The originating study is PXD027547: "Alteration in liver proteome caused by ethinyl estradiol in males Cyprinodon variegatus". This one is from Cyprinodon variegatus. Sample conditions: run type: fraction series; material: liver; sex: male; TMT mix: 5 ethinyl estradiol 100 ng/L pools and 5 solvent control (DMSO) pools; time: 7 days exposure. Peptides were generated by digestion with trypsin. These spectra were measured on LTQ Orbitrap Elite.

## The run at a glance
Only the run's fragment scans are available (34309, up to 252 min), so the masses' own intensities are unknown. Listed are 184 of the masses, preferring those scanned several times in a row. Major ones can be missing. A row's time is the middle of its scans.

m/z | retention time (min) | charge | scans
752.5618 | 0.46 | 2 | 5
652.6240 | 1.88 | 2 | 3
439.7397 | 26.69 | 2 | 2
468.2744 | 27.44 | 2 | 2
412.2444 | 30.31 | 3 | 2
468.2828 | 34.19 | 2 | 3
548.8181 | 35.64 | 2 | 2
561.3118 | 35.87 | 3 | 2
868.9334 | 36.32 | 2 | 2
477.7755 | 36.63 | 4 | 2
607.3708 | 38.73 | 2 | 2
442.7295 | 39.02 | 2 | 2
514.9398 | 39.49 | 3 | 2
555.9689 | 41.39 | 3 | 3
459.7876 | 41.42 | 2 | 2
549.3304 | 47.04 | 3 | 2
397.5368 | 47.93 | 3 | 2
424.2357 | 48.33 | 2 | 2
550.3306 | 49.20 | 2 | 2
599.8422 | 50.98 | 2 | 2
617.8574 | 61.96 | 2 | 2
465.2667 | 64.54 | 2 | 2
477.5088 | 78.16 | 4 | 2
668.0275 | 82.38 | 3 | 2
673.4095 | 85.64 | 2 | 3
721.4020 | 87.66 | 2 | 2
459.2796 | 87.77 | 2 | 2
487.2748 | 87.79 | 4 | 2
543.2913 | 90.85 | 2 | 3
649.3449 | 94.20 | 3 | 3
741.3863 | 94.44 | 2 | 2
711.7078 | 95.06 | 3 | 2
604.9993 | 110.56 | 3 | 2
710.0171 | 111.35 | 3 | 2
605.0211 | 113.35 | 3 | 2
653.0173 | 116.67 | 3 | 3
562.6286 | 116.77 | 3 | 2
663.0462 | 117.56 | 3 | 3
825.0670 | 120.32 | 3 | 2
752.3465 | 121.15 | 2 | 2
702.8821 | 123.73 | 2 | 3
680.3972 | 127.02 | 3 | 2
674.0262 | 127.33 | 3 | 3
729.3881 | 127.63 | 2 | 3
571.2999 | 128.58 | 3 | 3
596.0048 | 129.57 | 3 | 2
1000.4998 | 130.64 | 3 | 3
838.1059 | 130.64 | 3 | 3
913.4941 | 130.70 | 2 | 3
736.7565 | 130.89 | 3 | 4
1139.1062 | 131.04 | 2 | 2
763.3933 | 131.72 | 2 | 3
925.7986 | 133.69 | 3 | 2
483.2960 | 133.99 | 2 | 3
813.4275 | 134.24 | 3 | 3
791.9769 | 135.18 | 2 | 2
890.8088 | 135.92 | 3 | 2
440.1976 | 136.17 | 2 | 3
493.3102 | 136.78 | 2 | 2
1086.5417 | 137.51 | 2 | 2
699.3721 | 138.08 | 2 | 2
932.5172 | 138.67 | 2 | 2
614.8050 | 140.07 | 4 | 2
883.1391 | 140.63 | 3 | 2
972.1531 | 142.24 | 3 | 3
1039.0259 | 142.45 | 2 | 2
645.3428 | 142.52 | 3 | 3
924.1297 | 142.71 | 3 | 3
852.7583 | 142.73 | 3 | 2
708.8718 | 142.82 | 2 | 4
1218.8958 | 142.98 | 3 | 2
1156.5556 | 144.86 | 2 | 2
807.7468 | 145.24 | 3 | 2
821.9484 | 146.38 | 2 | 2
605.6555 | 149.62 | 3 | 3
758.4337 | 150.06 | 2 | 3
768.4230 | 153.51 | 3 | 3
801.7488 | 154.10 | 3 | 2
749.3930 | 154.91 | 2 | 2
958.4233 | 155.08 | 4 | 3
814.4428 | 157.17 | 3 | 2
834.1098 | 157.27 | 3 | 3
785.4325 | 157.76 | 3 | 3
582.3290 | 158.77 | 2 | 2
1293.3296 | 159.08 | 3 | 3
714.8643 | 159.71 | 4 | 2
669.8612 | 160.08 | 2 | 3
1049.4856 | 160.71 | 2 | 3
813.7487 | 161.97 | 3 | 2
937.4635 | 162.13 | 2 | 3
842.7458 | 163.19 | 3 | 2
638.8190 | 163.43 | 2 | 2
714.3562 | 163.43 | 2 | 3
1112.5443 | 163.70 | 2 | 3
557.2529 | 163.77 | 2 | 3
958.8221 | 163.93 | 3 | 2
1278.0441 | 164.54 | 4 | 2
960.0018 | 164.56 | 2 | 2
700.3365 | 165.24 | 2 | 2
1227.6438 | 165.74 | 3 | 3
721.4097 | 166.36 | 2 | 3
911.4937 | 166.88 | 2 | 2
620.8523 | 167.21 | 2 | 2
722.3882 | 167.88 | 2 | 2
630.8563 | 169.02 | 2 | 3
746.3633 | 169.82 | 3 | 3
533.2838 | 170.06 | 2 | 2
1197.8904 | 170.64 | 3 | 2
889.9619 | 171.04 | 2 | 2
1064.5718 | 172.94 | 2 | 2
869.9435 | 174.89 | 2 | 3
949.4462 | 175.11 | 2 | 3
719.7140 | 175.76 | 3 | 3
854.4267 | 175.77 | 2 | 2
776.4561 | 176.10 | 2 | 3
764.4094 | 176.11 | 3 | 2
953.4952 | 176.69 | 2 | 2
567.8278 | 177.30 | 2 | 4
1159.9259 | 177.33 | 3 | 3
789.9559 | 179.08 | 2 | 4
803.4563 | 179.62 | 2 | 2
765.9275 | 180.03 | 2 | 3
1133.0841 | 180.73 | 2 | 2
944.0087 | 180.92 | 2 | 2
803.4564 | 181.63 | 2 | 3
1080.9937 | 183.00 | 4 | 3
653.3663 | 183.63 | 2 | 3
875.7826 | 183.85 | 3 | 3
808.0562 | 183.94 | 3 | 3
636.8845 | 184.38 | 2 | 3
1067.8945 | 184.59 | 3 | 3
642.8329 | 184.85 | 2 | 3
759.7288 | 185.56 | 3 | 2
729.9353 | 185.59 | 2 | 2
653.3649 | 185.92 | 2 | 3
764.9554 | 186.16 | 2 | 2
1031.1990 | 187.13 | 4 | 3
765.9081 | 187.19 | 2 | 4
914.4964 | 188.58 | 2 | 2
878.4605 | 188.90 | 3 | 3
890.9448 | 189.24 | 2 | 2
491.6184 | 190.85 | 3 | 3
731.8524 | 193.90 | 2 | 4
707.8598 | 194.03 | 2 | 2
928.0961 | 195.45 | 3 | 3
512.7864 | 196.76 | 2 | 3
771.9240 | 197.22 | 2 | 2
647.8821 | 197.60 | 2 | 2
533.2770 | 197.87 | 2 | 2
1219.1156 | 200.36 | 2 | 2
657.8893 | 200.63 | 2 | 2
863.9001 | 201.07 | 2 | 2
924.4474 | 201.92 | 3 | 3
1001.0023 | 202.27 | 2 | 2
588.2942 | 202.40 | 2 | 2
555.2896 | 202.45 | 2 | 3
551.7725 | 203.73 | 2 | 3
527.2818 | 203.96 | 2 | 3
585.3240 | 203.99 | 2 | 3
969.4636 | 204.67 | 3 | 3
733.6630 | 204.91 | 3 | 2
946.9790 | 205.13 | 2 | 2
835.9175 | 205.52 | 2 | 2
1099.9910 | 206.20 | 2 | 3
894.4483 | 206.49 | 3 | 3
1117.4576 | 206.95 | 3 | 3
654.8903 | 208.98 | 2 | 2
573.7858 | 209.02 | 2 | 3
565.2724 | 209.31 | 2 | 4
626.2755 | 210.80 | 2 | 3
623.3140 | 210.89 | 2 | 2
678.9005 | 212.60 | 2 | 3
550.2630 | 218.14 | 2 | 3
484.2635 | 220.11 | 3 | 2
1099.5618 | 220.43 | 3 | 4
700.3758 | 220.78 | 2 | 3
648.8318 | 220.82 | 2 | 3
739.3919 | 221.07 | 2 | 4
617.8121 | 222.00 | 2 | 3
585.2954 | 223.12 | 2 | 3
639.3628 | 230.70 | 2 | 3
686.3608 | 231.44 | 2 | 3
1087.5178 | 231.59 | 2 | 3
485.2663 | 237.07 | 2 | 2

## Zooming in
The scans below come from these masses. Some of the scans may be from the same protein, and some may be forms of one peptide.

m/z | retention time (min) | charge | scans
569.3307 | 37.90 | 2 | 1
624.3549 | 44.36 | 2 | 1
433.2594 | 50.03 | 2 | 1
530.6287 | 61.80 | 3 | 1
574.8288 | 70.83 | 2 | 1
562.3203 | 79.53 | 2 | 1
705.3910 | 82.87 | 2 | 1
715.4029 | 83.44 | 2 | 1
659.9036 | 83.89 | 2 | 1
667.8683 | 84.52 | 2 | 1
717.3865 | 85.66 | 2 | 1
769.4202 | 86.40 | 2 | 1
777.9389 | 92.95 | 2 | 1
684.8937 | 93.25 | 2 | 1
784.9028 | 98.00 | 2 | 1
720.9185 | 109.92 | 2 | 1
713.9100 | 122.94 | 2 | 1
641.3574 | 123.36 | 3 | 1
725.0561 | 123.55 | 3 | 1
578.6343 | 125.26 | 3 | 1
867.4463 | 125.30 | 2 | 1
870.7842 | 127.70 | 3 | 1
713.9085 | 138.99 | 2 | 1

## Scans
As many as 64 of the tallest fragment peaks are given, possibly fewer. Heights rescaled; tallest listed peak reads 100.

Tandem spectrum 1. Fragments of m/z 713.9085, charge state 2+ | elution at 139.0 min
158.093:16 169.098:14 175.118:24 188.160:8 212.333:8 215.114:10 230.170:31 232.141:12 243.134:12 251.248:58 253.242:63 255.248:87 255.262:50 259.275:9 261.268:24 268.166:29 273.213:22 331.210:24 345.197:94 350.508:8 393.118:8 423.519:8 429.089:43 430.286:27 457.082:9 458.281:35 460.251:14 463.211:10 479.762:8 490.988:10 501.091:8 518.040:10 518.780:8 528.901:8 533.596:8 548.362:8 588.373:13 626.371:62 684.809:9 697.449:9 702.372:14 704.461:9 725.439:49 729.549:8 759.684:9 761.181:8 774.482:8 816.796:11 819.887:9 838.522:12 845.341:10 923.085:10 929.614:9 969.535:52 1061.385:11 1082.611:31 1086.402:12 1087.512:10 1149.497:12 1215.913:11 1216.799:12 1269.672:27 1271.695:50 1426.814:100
Labelled peaks: 175.118 (y1); 232.141 (y2); 331.210 (y3); 460.251 (y4); 702.372 (y6); 969.535 (y9); 1082.611 (y10); 345.197 (b1); 458.281 (b2); 626.371 (b4); 725.439 (b5); 838.522 (b6); 158.093 (y1-NH3); 215.114 (y2-NH3); 430.286 (a2); 1426.814 (precursor); 268.166 (PAV internal); 230.170 (whole tag)
Peptide: [TMT6plex]-DLPAVLEEVGR
Posterior probability: 99%
Protein: CDK5 regulatory subunit associated protein 3 (A0A3Q2CX43)

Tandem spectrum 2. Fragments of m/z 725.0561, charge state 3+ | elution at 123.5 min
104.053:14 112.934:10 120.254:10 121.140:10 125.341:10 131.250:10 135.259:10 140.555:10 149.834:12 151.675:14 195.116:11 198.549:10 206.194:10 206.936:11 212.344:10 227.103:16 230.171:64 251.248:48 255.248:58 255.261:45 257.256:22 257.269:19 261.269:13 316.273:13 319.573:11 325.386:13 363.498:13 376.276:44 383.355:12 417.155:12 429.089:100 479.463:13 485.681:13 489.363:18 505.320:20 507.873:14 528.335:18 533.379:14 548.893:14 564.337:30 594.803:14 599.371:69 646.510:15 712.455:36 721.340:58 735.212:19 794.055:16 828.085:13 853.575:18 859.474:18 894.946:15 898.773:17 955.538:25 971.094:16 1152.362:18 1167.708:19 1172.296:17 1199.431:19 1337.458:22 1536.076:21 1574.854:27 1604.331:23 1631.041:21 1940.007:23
Labelled peaks: 376.276 (y1); 489.363 (y2); 528.335 (b3); 599.371 (b4); 712.455 (b5); 955.538 (b7); 104.053 (imm. M); 230.171 (whole tag)
Peptide: [TMT6plex]-INAAIQDMPENEEIK[TMT6plex]
Posterior probability: 90%
Protein: CDK5 regulatory subunit associated protein 3 (A0A3Q2CX43)

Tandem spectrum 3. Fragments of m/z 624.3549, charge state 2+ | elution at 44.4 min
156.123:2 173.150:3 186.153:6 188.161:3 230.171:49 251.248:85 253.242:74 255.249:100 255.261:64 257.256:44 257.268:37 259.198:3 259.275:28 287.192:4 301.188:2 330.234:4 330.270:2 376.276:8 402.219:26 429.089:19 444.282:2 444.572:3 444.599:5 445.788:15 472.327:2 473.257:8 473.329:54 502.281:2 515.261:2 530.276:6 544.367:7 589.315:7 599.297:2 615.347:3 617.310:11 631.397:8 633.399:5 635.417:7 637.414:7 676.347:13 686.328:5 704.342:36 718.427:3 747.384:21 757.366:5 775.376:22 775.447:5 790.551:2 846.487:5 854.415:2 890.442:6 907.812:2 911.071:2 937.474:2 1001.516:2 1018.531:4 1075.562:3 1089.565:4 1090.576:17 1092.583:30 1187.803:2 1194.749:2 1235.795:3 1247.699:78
Labelled peaks: 376.276 (y1); 473.329 (y2); 544.367 (y3); 631.397 (y4); 718.427 (y5); 775.447 (y6); 846.487 (y7); 287.192 (b1); 402.219 (b2); 473.257 (b3); 530.276 (b4); 617.310 (b5); 704.342 (b6); 775.376 (b7); 599.297 (b5-H2O); 686.328 (b6-H2O); 757.366 (b7-H2O); 854.415 (b8-H2O); 259.198 (a1); 502.281 (a4); 589.315 (a5); 676.347 (a6); 747.384 (a7); 615.347 (precursor-H2O++); 1247.699 (precursor); 230.171 (whole tag)
Peptide: [TMT6plex]-GDAGSSAPK[TMT6plex]
Posterior probability: 99%
Protein: Intersectin-1 (A0A3Q2E8C0)

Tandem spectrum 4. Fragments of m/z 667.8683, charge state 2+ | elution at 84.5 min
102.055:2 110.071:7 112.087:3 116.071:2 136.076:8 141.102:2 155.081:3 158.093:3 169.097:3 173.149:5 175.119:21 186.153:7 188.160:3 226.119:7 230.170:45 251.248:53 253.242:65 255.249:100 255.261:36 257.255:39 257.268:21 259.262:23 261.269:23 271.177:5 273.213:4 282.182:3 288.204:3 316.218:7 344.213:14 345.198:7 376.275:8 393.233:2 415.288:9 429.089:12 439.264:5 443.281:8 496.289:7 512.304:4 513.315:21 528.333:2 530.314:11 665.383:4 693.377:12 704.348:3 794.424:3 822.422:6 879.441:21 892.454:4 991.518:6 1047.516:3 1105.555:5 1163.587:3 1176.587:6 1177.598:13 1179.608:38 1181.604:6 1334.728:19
Labelled peaks: 175.119 (y1); 288.204 (y2); 513.315 (y5); 892.454 (y8); 991.518 (y9); 344.213 (b1); 443.281 (b2); 530.314 (b3); 693.377 (b4); 822.422 (b5); 879.441 (b6); 158.093 (y1-NH3); 271.177 (y2-NH3); 439.264 (y4-NH3); 496.289 (y5-NH3); 512.304 (b3-H2O); 316.218 (a1); 415.288 (a2); 665.383 (a4); 794.424 (a5); 1334.728 (precursor); 226.119 (GPA internal); 282.182 (PAL internal); 102.055 (imm. E); 112.087 (imm. R-NH3); 136.076 (imm. Y); 230.170 (whole tag)
Peptide: [TMT6plex]-NVSYEGPALR
Posterior probability: 99%
Protein: CDK5 regulatory subunit associated protein 3 (A0A3Q2CX43)

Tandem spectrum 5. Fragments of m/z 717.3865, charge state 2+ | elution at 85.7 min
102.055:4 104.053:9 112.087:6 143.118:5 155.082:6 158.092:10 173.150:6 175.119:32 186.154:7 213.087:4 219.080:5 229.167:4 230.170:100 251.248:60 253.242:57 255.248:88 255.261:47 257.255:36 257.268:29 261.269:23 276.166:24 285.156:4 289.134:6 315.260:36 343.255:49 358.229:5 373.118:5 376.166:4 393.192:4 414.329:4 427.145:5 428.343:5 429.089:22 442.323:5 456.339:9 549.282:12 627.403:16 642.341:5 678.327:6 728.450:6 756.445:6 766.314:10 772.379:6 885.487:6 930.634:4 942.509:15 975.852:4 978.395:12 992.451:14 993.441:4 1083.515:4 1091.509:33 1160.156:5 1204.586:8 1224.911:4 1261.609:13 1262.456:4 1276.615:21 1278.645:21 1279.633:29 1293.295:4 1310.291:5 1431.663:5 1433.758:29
Labelled peaks: 175.119 (y1); 393.192 (y3); 549.282 (y5); 678.327 (y6); 992.451 (y9); 1091.509 (y10); 343.255 (b1); 442.323 (b2); 627.403 (b4); 756.445 (b5); 885.487 (b6); 942.509 (b7); 158.092 (y1-NH3); 289.134 (y2-NH3); 376.166 (y3-NH3); 315.260 (a1); 414.329 (a2); 728.450 (a5); 1433.758 (precursor); 285.156 (VGQ internal); 102.055 (imm. E); 104.053 (imm. M); 112.087 (imm. R-NH3); 230.170 (whole tag)
Peptide: [TMT6plex]-IVGQEEGVSMR
Posterior probability: 99%
Protein: Threonine synthase like 1 (A0A3Q2CPL6)

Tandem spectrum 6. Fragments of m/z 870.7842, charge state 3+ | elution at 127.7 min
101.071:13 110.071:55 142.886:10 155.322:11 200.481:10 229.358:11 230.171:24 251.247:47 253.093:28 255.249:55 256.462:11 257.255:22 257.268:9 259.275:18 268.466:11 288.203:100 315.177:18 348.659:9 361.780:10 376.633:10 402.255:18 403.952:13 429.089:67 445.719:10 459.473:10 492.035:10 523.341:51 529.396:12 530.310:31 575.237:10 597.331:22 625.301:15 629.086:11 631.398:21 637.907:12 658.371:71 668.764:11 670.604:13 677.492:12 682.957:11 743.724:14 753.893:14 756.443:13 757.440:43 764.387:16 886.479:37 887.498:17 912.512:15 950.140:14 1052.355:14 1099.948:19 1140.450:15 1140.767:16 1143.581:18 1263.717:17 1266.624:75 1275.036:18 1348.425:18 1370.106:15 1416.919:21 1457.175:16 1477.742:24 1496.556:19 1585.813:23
Labelled peaks: 288.203 (y2); 597.331 (y5); 912.512 (y8); 402.255 (b2); 530.310 (b3); 658.371 (b4); 757.440 (b5); 886.479 (b6); 1266.624 (b9); 625.301 (b9-NH3++); 101.071 (imm. Q); 110.071 (imm. H); 230.171 (whole tag)
Peptide: [TMT6plex]-TAQQVEQHDLFGDITTPPDIR
Posterior probability: 90%
Protein: DAB adaptor protein 2 (A0A3Q2FBV8)

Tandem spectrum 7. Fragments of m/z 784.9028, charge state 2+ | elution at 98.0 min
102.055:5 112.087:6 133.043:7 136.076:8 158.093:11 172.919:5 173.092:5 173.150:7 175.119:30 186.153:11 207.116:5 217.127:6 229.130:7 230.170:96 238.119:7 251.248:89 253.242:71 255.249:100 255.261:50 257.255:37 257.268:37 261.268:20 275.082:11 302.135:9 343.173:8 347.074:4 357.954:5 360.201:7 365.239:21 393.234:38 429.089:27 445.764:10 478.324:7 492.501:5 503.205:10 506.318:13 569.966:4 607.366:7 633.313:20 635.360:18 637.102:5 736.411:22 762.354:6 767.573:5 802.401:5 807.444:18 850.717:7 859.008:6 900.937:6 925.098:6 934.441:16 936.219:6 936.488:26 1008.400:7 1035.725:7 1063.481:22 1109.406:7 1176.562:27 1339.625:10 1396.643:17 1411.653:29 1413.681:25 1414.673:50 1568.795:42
Labelled peaks: 175.119 (y1); 360.201 (y4); 633.313 (y6); 762.354 (y7); 934.441 (y9); 1063.481 (y10); 1176.562 (y11); 393.234 (b1); 506.318 (b2); 635.360 (b3); 736.411 (b4); 807.444 (b5); 936.488 (b6); 158.093 (y1-NH3); 229.130 (y2-NH3); 343.173 (y4-NH3); 503.205 (y5-NH3); 365.239 (a1); 478.324 (a2); 607.366 (a3); 1568.795 (precursor); 275.082 (C[Carbamidomethyl]GG internal); 302.135 (ETA internal); 102.055 (imm. E); 112.087 (imm. R-NH3); 133.043 (imm. C(cam)); 136.076 (imm. Y); 230.170 (whole tag)
Peptide: [TMT6plex]-YIETAELC[Carbamidomethyl]GGAR
Posterior probability: 99%
Protein: Dynamin-1-like protein (A0A3Q2DFN6)

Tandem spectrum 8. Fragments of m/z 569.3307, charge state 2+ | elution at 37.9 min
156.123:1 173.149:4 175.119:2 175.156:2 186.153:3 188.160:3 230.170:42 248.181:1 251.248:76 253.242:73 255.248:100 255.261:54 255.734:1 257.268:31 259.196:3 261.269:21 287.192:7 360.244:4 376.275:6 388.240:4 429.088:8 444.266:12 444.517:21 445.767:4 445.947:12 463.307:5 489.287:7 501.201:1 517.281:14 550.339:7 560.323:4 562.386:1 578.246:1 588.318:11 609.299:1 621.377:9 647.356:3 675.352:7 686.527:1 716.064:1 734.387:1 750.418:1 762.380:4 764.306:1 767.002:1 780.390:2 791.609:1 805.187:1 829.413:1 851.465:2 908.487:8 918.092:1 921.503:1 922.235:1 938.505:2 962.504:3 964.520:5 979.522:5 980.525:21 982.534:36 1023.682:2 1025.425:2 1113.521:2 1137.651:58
Labelled peaks: 376.275 (y1); 463.307 (y2); 550.339 (y3); 621.377 (y4); 750.418 (y5); 851.465 (y6); 287.192 (b1); 388.240 (b2); 517.281 (b3); 588.318 (b4); 675.352 (b5); 762.380 (b6); 259.196 (a1); 360.244 (a2); 489.287 (a3); 647.356 (a5); 734.387 (a6); 560.323 (precursor-H2O++); 1137.651 (precursor); 230.170 (whole tag)
Peptide: [TMT6plex]-GTEASSK[TMT6plex]
Posterior probability: 90%
Protein: CDK5 regulatory subunit associated protein 3 (A0A3Q2CX43)

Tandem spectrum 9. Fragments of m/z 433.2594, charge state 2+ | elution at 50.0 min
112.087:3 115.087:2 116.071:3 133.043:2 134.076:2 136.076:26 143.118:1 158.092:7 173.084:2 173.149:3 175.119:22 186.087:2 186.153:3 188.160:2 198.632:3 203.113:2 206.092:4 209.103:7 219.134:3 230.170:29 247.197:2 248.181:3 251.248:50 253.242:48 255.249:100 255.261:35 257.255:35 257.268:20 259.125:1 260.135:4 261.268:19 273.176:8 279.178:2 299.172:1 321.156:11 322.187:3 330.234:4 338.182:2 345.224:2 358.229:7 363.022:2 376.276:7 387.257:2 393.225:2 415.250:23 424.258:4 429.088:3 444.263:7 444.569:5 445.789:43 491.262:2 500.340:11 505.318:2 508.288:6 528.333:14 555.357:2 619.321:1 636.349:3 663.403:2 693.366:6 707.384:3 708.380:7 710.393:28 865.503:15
Labelled peaks: -
Peptide: not identified

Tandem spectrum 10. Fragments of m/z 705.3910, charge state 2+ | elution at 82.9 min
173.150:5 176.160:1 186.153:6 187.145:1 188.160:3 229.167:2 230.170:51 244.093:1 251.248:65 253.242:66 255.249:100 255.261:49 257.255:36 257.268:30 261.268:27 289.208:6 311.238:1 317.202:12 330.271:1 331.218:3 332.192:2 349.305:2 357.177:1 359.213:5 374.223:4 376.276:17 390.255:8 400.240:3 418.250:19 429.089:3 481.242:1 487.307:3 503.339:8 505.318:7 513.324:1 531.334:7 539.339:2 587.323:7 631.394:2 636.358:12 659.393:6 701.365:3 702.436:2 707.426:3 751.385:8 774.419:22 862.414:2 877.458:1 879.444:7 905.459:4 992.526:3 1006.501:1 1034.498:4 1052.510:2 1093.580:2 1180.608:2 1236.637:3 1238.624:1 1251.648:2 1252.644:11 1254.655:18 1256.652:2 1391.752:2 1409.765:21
Labelled peaks: 376.276 (y1); 505.318 (y2); 636.358 (y3); 751.385 (y4); 879.444 (y5); 992.526 (y6); 1093.580 (y7); 317.202 (b1); 418.250 (b2); 531.334 (b3); 659.393 (b4); 774.419 (b5); 905.459 (b6); 1034.498 (b7); 487.307 (y2-H2O); 862.414 (y5-NH3); 400.240 (b2-H2O); 513.324 (b3-H2O); 289.208 (a1); 390.255 (a2); 503.339 (a3); 631.394 (a4); 877.458 (a6); 1006.501 (a7); 1409.765 (precursor); 357.177 (IQD internal); 230.170 (whole tag)
Peptide: [TMT6plex]-STIQDMEK[TMT6plex]
Posterior probability: 99%
Protein: Microtubule-associated protein RP/EB family member 1 (A0A3Q2CJX8)

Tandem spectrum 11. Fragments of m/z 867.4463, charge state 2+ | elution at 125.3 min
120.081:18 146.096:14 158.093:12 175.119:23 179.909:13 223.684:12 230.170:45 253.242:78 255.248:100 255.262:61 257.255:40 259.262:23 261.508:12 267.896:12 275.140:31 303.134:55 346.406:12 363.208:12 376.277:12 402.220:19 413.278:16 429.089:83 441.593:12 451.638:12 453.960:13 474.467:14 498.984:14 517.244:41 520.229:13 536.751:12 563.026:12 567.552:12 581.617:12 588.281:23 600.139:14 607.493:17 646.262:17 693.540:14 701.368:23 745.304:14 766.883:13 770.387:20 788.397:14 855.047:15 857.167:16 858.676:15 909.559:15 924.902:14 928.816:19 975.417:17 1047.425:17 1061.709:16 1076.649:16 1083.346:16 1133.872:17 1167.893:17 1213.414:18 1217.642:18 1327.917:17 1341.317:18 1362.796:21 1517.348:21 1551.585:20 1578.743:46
Labelled peaks: 175.119 (y1); 1217.642 (y11); 402.220 (b2); 517.244 (b3); 588.281 (b4); 701.368 (b5); 788.397 (b6); 158.093 (y1-NH3); 770.387 (b6-H2O); 230.170 (whole tag)
Peptide: [TMT6plex]-GDDALSILENSQSR
Posterior probability: 90%
Protein: CDK5 regulatory subunit associated protein 3 (A0A3Q2CX43)

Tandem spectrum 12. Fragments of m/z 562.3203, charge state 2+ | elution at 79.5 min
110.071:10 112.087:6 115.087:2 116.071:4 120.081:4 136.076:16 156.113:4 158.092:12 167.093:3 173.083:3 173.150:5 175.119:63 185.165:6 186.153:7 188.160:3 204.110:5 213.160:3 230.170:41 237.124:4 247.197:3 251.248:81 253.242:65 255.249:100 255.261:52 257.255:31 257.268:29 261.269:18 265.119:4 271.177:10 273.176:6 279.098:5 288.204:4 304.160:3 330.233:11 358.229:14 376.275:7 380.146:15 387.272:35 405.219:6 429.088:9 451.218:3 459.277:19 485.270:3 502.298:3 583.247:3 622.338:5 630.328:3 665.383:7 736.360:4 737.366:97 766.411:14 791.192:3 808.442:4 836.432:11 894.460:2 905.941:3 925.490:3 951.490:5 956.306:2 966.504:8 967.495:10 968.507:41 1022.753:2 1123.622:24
Labelled peaks: 175.119 (y1); 288.204 (y2); 387.272 (y3); 502.298 (y4); 766.411 (y6); 358.229 (b1); 459.277 (b2); 622.338 (b3); 737.366 (b4); 836.432 (b5); 158.092 (y1-NH3); 271.177 (y2-NH3); 485.270 (y4-NH3); 330.233 (a1); 808.442 (a5); 380.146 (TYD internal); 112.087 (imm. R-NH3); 136.076 (imm. Y); 230.170 (whole tag)
Peptide: [TMT6plex]-QTYDVLR
Posterior probability: 99%
Protein: Fibrinogen alpha chain-like (A0A3Q2DFV0)

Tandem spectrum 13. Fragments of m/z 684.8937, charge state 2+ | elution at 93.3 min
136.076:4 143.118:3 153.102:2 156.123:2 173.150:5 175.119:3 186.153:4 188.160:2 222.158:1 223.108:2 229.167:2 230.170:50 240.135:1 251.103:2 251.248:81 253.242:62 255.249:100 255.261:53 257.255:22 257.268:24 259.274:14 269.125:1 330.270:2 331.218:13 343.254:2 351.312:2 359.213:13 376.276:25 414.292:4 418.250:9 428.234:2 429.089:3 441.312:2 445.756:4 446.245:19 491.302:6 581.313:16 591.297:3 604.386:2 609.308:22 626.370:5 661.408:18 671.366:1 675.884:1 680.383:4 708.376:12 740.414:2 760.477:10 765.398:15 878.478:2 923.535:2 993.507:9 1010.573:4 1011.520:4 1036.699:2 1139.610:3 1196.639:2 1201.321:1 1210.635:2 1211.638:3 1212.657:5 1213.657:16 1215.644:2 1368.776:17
Labelled peaks: 376.276 (y1); 491.302 (y2); 604.386 (y3); 661.408 (y4); 760.477 (y5); 923.535 (y6); 1010.573 (y7); 359.213 (b1); 446.245 (b2); 609.308 (b3); 708.376 (b4); 765.398 (b5); 878.478 (b6); 993.507 (b7); 428.234 (b2-H2O); 591.297 (b3-H2O); 331.218 (a1); 418.250 (a2); 581.313 (a3); 680.383 (a4); 675.884 (precursor-H2O++); 1368.776 (precursor); 136.076 (imm. Y); 230.170 (whole tag)
Peptide: [TMT6plex]-ESYVGLDK[TMT6plex]
Posterior probability: 99%
Protein: Fibrinogen alpha chain-like (A0A3Q2DFV0)

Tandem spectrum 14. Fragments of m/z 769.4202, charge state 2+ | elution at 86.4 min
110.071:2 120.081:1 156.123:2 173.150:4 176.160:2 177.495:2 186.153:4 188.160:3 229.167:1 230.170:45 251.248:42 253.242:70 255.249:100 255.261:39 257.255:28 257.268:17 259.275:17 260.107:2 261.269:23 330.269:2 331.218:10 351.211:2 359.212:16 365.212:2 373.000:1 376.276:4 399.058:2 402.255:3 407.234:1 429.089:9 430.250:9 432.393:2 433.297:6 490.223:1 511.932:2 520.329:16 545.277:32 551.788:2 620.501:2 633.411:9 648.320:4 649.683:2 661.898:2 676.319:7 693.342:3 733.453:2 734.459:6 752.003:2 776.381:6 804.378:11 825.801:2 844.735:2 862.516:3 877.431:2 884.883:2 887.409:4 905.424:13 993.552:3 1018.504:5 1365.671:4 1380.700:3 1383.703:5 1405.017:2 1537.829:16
Labelled peaks: 376.276 (y1); 433.297 (y2); 520.329 (y3); 633.411 (y4); 734.459 (y5); 862.516 (y6); 993.552 (y7); 359.212 (b1); 430.250 (b2); 545.277 (b3); 676.319 (b4); 804.378 (b5); 905.424 (b6); 1018.504 (b7); 887.409 (b6-H2O); 331.218 (a1); 402.255 (a2); 648.320 (a4); 776.381 (a5); 877.431 (a6); 1537.829 (precursor); 230.170 (whole tag)
Peptide: [TMT6plex]-EADMQTISGK[TMT6plex]
Posterior probability: 99%
Protein: Fatty acid-binding protein, liver-type (A0A3Q2FKM0)

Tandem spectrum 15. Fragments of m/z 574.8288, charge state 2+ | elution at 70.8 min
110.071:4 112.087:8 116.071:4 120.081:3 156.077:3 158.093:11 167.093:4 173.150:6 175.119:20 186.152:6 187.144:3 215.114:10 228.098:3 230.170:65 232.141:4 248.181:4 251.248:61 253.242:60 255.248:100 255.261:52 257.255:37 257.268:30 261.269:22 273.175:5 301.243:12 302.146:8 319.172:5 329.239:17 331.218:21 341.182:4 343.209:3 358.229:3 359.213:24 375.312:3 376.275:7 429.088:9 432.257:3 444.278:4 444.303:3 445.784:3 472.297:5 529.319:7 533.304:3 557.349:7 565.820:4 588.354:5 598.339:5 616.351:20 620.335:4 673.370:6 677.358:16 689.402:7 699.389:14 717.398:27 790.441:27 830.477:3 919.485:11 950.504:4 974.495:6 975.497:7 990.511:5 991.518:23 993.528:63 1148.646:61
Labelled peaks: 175.119 (y1); 232.141 (y2); 319.172 (y3); 432.257 (y4); 533.304 (y5); 620.335 (y6); 677.358 (y7); 790.441 (y8); 359.213 (b1); 472.297 (b2); 529.319 (b3); 616.351 (b4); 717.398 (b5); 830.477 (b6); 158.093 (y1-NH3); 215.114 (y2-NH3); 302.146 (y3-NH3); 598.339 (b4-H2O); 699.389 (b5-H2O); 331.218 (a1); 444.303 (a2); 588.354 (a4); 689.402 (a5); 565.820 (precursor-H2O++); 1148.646 (precursor); 112.087 (imm. R-NH3); 230.170 (whole tag)
Peptide: [TMT6plex]-EIGSTLSGR
Posterior probability: 99%
Protein: Histone deacetylase complex subunit SAP18 (A0A3Q2DWD0)

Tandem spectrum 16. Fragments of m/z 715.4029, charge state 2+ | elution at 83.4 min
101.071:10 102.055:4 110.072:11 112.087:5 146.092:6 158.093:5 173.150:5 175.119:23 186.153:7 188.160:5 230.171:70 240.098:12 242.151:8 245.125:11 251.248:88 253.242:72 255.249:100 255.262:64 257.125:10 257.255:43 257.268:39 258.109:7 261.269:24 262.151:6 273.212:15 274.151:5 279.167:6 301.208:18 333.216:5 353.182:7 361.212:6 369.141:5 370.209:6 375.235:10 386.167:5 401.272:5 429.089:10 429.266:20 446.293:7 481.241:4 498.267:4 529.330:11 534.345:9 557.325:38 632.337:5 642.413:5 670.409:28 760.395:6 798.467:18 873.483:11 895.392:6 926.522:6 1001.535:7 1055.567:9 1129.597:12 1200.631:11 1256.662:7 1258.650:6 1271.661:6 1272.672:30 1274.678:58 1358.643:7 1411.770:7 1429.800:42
Labelled peaks: 175.119 (y1); 262.151 (y2); 375.235 (y3); 632.337 (y5); 760.395 (y6); 873.483 (y7); 1001.535 (y8); 1129.597 (y9); 301.208 (b1); 429.266 (b2); 557.325 (b3); 670.409 (b4); 798.467 (b5); 926.522 (b6); 1055.567 (b7); 158.093 (y1-NH3); 245.125 (y2-NH3); 273.212 (a1); 401.272 (a2); 529.330 (a3); 642.413 (a4); 1429.800 (precursor); 370.209 (QQL internal); 386.167 (QQE internal); 498.267 (QQLQ internal); 101.071 (imm. Q); 102.055 (imm. E); 112.087 (imm. R-NH3); 230.171 (whole tag)
Peptide: [TMT6plex]-AQQLQQELSR
Posterior probability: 99%
Protein: CDK5 regulatory subunit associated protein 3 (A0A3Q2CX43)

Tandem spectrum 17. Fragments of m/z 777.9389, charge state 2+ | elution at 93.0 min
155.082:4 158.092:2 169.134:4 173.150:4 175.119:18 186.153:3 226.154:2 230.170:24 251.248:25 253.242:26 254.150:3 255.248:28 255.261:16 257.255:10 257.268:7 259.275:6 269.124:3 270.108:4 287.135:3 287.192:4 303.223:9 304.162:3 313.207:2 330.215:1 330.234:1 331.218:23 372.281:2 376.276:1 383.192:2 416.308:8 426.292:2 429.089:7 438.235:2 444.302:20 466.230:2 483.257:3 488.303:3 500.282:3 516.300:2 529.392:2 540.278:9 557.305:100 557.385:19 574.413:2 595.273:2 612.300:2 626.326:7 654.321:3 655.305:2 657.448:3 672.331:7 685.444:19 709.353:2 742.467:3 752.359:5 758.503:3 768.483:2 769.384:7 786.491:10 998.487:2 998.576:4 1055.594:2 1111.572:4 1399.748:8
Labelled peaks: 175.119 (y1); 304.162 (y2); 500.282 (y4); 557.305 (y5); 672.331 (y6); 769.384 (y7); 998.487 (y9); 1111.572 (y10); 331.218 (b1); 444.302 (b2); 557.385 (b3); 685.444 (b4); 786.491 (b5); 998.576 (b7); 1055.594 (b8); 158.092 (y1-NH3); 287.135 (y2-NH3); 483.257 (y4-NH3); 540.278 (y5-NH3); 654.321 (y6-H2O); 655.305 (y6-NH3); 752.359 (y7-NH3); 426.292 (b2-H2O); 768.483 (b5-H2O); 303.223 (a1); 416.308 (a2); 529.392 (a3); 657.448 (a4); 155.082 (GP internal); 254.150 (GPV internal); 270.108 (PN[Deamidated]G internal); 383.192 (GPVE internal); 466.230 (PN[Deamidated]GPV internal); 595.273 (PN[Deamidated]GPVE internal); 230.170 (whole tag)
Peptide: [TMT6plex]-TIIQTPN[Deamidated]GPVER
Posterior probability: 99%
Protein: Fibrinogen alpha chain-like (A0A3Q2DFV0)

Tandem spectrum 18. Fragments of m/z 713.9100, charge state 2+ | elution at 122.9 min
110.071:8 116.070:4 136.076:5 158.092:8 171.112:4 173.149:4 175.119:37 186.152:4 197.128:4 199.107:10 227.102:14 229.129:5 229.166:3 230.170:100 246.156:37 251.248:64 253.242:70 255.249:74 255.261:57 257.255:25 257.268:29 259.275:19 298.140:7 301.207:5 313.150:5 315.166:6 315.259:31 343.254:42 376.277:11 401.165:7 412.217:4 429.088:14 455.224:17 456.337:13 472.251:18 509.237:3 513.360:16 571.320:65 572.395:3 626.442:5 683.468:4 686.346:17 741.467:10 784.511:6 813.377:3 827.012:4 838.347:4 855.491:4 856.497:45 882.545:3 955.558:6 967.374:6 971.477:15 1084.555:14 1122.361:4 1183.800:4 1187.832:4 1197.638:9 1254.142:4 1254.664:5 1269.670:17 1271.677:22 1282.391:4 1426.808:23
Labelled peaks: 175.119 (y1); 246.156 (y2); 472.251 (y4); 571.320 (y5); 686.346 (y6); 971.477 (y9); 1084.555 (y10); 343.254 (b1); 456.337 (b2); 513.360 (b3); 626.442 (b4); 741.467 (b5); 856.497 (b6); 955.558 (b7); 158.092 (y1-NH3); 229.129 (y2-NH3); 455.224 (y4-NH3); 315.259 (a1); 1426.808 (precursor); 298.140 (PEA internal); 401.165 (GIDD internal); 230.170 (whole tag)
Peptide: [TMT6plex]-LIGIDDVPEAR
Posterior probability: 99%
Protein: DAB adaptor protein 2 (A0A3Q2FBV8)

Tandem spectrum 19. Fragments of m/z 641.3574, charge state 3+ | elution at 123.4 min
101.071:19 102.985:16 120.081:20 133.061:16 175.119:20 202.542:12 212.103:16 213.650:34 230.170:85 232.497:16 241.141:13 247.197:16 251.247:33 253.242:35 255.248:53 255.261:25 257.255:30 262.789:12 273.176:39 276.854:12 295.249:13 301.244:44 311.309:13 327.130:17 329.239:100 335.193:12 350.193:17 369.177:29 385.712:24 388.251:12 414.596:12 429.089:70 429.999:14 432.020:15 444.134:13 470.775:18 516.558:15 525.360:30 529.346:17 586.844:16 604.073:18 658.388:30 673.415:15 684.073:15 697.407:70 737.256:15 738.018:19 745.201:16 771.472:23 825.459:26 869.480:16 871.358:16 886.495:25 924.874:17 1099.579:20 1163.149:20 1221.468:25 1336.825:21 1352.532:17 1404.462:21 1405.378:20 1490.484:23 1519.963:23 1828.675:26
Labelled peaks: 175.119 (y1); 529.346 (y4); 658.388 (y5); 771.472 (y6); 886.495 (y7); 329.239 (b1); 525.360 (b3); 697.407 (b5); 825.459 (b6); 869.480 (y7-NH3); 301.244 (a1); 327.130 (PND internal); 369.177 (PVGD internal); 101.071 (imm. Q); 230.170 (whole tag)
Peptide: [TMT6plex]-VPVGDQPNDIEIQIR
Posterior probability: 99%
Protein: Dynamin-1-like protein (A0A3Q2DFN6)

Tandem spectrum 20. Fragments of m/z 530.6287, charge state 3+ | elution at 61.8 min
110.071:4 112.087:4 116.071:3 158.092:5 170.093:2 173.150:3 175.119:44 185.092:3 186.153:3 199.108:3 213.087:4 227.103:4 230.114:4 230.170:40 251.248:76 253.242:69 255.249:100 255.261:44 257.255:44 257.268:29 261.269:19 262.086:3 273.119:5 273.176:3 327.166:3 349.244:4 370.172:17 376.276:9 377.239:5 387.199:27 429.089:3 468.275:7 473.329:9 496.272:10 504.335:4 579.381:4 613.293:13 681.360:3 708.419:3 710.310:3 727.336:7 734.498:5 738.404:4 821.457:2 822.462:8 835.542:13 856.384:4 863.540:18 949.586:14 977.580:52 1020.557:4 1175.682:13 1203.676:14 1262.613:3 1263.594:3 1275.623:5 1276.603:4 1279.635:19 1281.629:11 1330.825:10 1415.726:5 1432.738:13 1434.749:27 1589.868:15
Labelled peaks: 175.119 (y1); 387.199 (y3); 613.293 (y5); 727.336 (y6); 856.384 (y7); 377.239 (b1); 734.498 (b2); 863.540 (b3); 977.580 (b4); 1203.676 (b6); 158.092 (y1-NH3); 273.119 (y2-NH3); 370.172 (y3-NH3); 710.310 (y6-NH3); 349.244 (a1); 835.542 (a3); 949.586 (a4); 1175.682 (a6); 1589.868 (precursor); 112.087 (imm. R-NH3); 230.170 (whole tag)
Peptide: [TMT6plex]-FK[TMT6plex]ENPEPDR
Posterior probability: 99%
Protein: Flavin-containing monooxygenase (A0A3Q2FPE0)

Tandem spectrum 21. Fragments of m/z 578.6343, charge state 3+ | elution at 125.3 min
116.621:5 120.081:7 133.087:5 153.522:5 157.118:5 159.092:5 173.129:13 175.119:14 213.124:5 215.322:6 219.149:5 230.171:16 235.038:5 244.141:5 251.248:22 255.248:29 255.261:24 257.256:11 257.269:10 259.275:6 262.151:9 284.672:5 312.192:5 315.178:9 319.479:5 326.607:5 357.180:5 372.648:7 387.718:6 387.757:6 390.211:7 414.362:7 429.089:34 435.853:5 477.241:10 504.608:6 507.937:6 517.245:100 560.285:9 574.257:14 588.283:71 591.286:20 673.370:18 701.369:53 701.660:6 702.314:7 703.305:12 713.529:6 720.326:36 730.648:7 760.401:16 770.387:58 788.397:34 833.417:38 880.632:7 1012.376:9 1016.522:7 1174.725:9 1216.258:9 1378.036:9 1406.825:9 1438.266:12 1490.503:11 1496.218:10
Same neutral mass as scan 11, in a different charge state and at about the same time. Shared peaks include that scan's b3, b4, b5, b6 and y1.
Labelled peaks: 175.119 (y1); 262.151 (y2); 390.211 (y3); 477.241 (y4); 591.286 (y5); 720.326 (y6); 833.417 (y7); 517.245 (b3); 588.283 (b4); 701.369 (b5); 788.397 (b6); 244.141 (y2-H2O); 574.257 (y5-NH3); 702.314 (y6-H2O); 703.305 (y6-NH3); 770.387 (b6-H2O); 560.285 (a4); 673.370 (a5); 760.401 (a6); 357.180 (LEN internal); 230.171 (whole tag)
Peptide: [TMT6plex]-GDDALSILENSQSR
Posterior probability: 99%
Protein: CDK5 regulatory subunit associated protein 3 (A0A3Q2CX43)

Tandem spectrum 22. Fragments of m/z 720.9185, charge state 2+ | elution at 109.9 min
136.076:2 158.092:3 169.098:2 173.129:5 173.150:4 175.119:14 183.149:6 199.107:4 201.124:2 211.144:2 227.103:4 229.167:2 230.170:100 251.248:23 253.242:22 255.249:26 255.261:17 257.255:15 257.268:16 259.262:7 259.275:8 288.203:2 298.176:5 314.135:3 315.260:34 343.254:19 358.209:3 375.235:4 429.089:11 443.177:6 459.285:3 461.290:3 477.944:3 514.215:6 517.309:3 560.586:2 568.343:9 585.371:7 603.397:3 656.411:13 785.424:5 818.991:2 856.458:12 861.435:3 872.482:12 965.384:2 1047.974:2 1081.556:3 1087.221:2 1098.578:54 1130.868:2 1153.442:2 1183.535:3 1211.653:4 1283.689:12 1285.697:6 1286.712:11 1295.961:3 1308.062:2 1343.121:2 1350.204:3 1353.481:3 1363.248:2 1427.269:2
Labelled peaks: 175.119 (y1); 288.203 (y2); 375.235 (y3); 585.371 (y5); 656.411 (y6); 872.482 (y8); 1098.578 (y10); 343.254 (b1); 785.424 (b5); 856.458 (b6); 158.092 (y1-NH3); 358.209 (y3-NH3); 568.343 (y5-NH3); 1081.556 (y10-NH3); 315.260 (a1); 298.176 (PIS internal); 314.135 (PES internal); 443.177 (PESE internal); 514.215 (PESEA internal); 230.170 (whole tag)
Peptide: [TMT6plex]-IPESEAPISLR
Posterior probability: 99%
Protein: Intersectin-1 (A0A3Q2E8C0)

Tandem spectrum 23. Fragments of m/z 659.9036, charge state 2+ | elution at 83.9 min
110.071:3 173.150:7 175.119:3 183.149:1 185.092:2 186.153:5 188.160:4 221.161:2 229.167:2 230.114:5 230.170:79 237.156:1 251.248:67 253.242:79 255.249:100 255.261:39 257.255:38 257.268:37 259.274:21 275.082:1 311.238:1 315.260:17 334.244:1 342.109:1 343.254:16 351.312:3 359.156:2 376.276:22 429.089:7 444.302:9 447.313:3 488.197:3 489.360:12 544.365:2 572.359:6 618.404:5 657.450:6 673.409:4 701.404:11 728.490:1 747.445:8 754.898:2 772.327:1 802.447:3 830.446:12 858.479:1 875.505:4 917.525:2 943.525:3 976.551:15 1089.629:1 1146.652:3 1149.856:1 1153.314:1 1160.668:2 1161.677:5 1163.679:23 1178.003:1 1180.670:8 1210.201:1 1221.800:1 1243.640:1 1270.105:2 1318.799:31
Labelled peaks: 376.276 (y1); 489.360 (y2); 618.404 (y3); 747.445 (y4); 875.505 (y5); 976.551 (y6); 343.254 (b1); 444.302 (b2); 572.359 (b3); 701.404 (b4); 830.446 (b5); 943.525 (b6); 858.479 (y5-NH3); 315.260 (a1); 544.365 (a3); 673.409 (a4); 802.447 (a5); 1318.799 (precursor); 230.170 (whole tag)
Peptide: [TMT6plex]-ITQEEIK[TMT6plex]
Posterior probability: 99%
Protein: Histone deacetylase complex subunit SAP18 (A0A3Q2DWD0)

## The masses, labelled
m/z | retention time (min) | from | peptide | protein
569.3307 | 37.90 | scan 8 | [TMT6plex]-GTEASSK[TMT6plex] | CDK5 regulatory subunit associated protein 3 (A0A3Q2CX43)
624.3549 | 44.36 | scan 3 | [TMT6plex]-GDAGSSAPK[TMT6plex] | Intersectin-1 (A0A3Q2E8C0)
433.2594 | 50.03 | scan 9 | not assigned | -
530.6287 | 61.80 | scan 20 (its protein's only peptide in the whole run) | [TMT6plex]-FK[TMT6plex]ENPEPDR | Flavin-containing monooxygenase (A0A3Q2FPE0) (rests on one peptide)
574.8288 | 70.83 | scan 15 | [TMT6plex]-EIGSTLSGR | Histone deacetylase complex subunit SAP18 (A0A3Q2DWD0)
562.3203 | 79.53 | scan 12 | [TMT6plex]-QTYDVLR | Fibrinogen alpha chain-like (A0A3Q2DFV0)
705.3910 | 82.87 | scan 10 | [TMT6plex]-STIQDMEK[TMT6plex] | Microtubule-associated protein RP/EB family member 1 (A0A3Q2CJX8)
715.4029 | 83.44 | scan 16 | [TMT6plex]-AQQLQQELSR | CDK5 regulatory subunit associated protein 3 (A0A3Q2CX43)
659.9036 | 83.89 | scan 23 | [TMT6plex]-ITQEEIK[TMT6plex] | Histone deacetylase complex subunit SAP18 (A0A3Q2DWD0)
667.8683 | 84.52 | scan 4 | [TMT6plex]-NVSYEGPALR | CDK5 regulatory subunit associated protein 3 (A0A3Q2CX43)
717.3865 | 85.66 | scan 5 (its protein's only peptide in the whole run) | [TMT6plex]-IVGQEEGVSMR | Threonine synthase like 1 (A0A3Q2CPL6) (rests on one peptide)
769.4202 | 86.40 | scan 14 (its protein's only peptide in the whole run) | [TMT6plex]-EADMQTISGK[TMT6plex] | Fatty acid-binding protein, liver-type (A0A3Q2FKM0) (rests on one peptide)
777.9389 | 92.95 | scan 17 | [TMT6plex]-TIIQTPN[Deamidated]GPVER | Fibrinogen alpha chain-like (A0A3Q2DFV0)
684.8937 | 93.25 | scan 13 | [TMT6plex]-ESYVGLDK[TMT6plex] | Fibrinogen alpha chain-like (A0A3Q2DFV0)
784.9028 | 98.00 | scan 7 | [TMT6plex]-YIETAELC[Carbamidomethyl]GGAR | Dynamin-1-like protein (A0A3Q2DFN6)
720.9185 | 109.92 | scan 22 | [TMT6plex]-IPESEAPISLR | Intersectin-1 (A0A3Q2E8C0)
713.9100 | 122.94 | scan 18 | [TMT6plex]-LIGIDDVPEAR | DAB adaptor protein 2 (A0A3Q2FBV8)
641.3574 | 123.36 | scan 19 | [TMT6plex]-VPVGDQPNDIEIQIR | Dynamin-1-like protein (A0A3Q2DFN6)
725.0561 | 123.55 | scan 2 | [TMT6plex]-INAAIQDMPENEEIK[TMT6plex] | CDK5 regulatory subunit associated protein 3 (A0A3Q2CX43)
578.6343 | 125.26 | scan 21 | [TMT6plex]-GDDALSILENSQSR | CDK5 regulatory subunit associated protein 3 (A0A3Q2CX43)
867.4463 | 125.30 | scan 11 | [TMT6plex]-GDDALSILENSQSR | CDK5 regulatory subunit associated protein 3 (A0A3Q2CX43)
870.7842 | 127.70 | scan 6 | [TMT6plex]-TAQQVEQHDLFGDITTPPDIR | DAB adaptor protein 2 (A0A3Q2FBV8)
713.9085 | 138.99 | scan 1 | [TMT6plex]-DLPAVLEEVGR | CDK5 regulatory subunit associated protein 3 (A0A3Q2CX43)

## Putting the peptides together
- Scans 1, 2, 4, 8, 11, 16 and 21: 6 peptides of CDK5 regulatory subunit associated protein 3 (A0A3Q2CX43). These scans cover residues 41-55, 77-83, 121-130, 136-145, 185-195 and 337-350 of its 557 residues.
- Scans 3 and 22: 2 peptides of Intersectin-1 (A0A3Q2E8C0). These scans cover residues 601-609 and 740-750 of its 1570 residues.
- Scans 6 and 18: 2 peptides of DAB adaptor protein 2 (A0A3Q2FBV8). These scans cover residues 69-79 and 220-240 of its 767 residues.
- Scans 7 and 19: 2 peptides of Dynamin-1-like protein (A0A3Q2DFN6). These scans cover residues 162-176 and 363-374 of its 704 residues.
- Scans 12, 13 and 17: 3 peptides of Fibrinogen alpha chain-like (A0A3Q2DFV0). These scans cover residues 75-81, 162-169 and 264-275 of its 380 residues.
- Scans 15 and 23: 2 peptides of Histone deacetylase complex subunit SAP18 (A0A3Q2DWD0). These scans cover residues 7-13 and 105-113 of its 153 residues.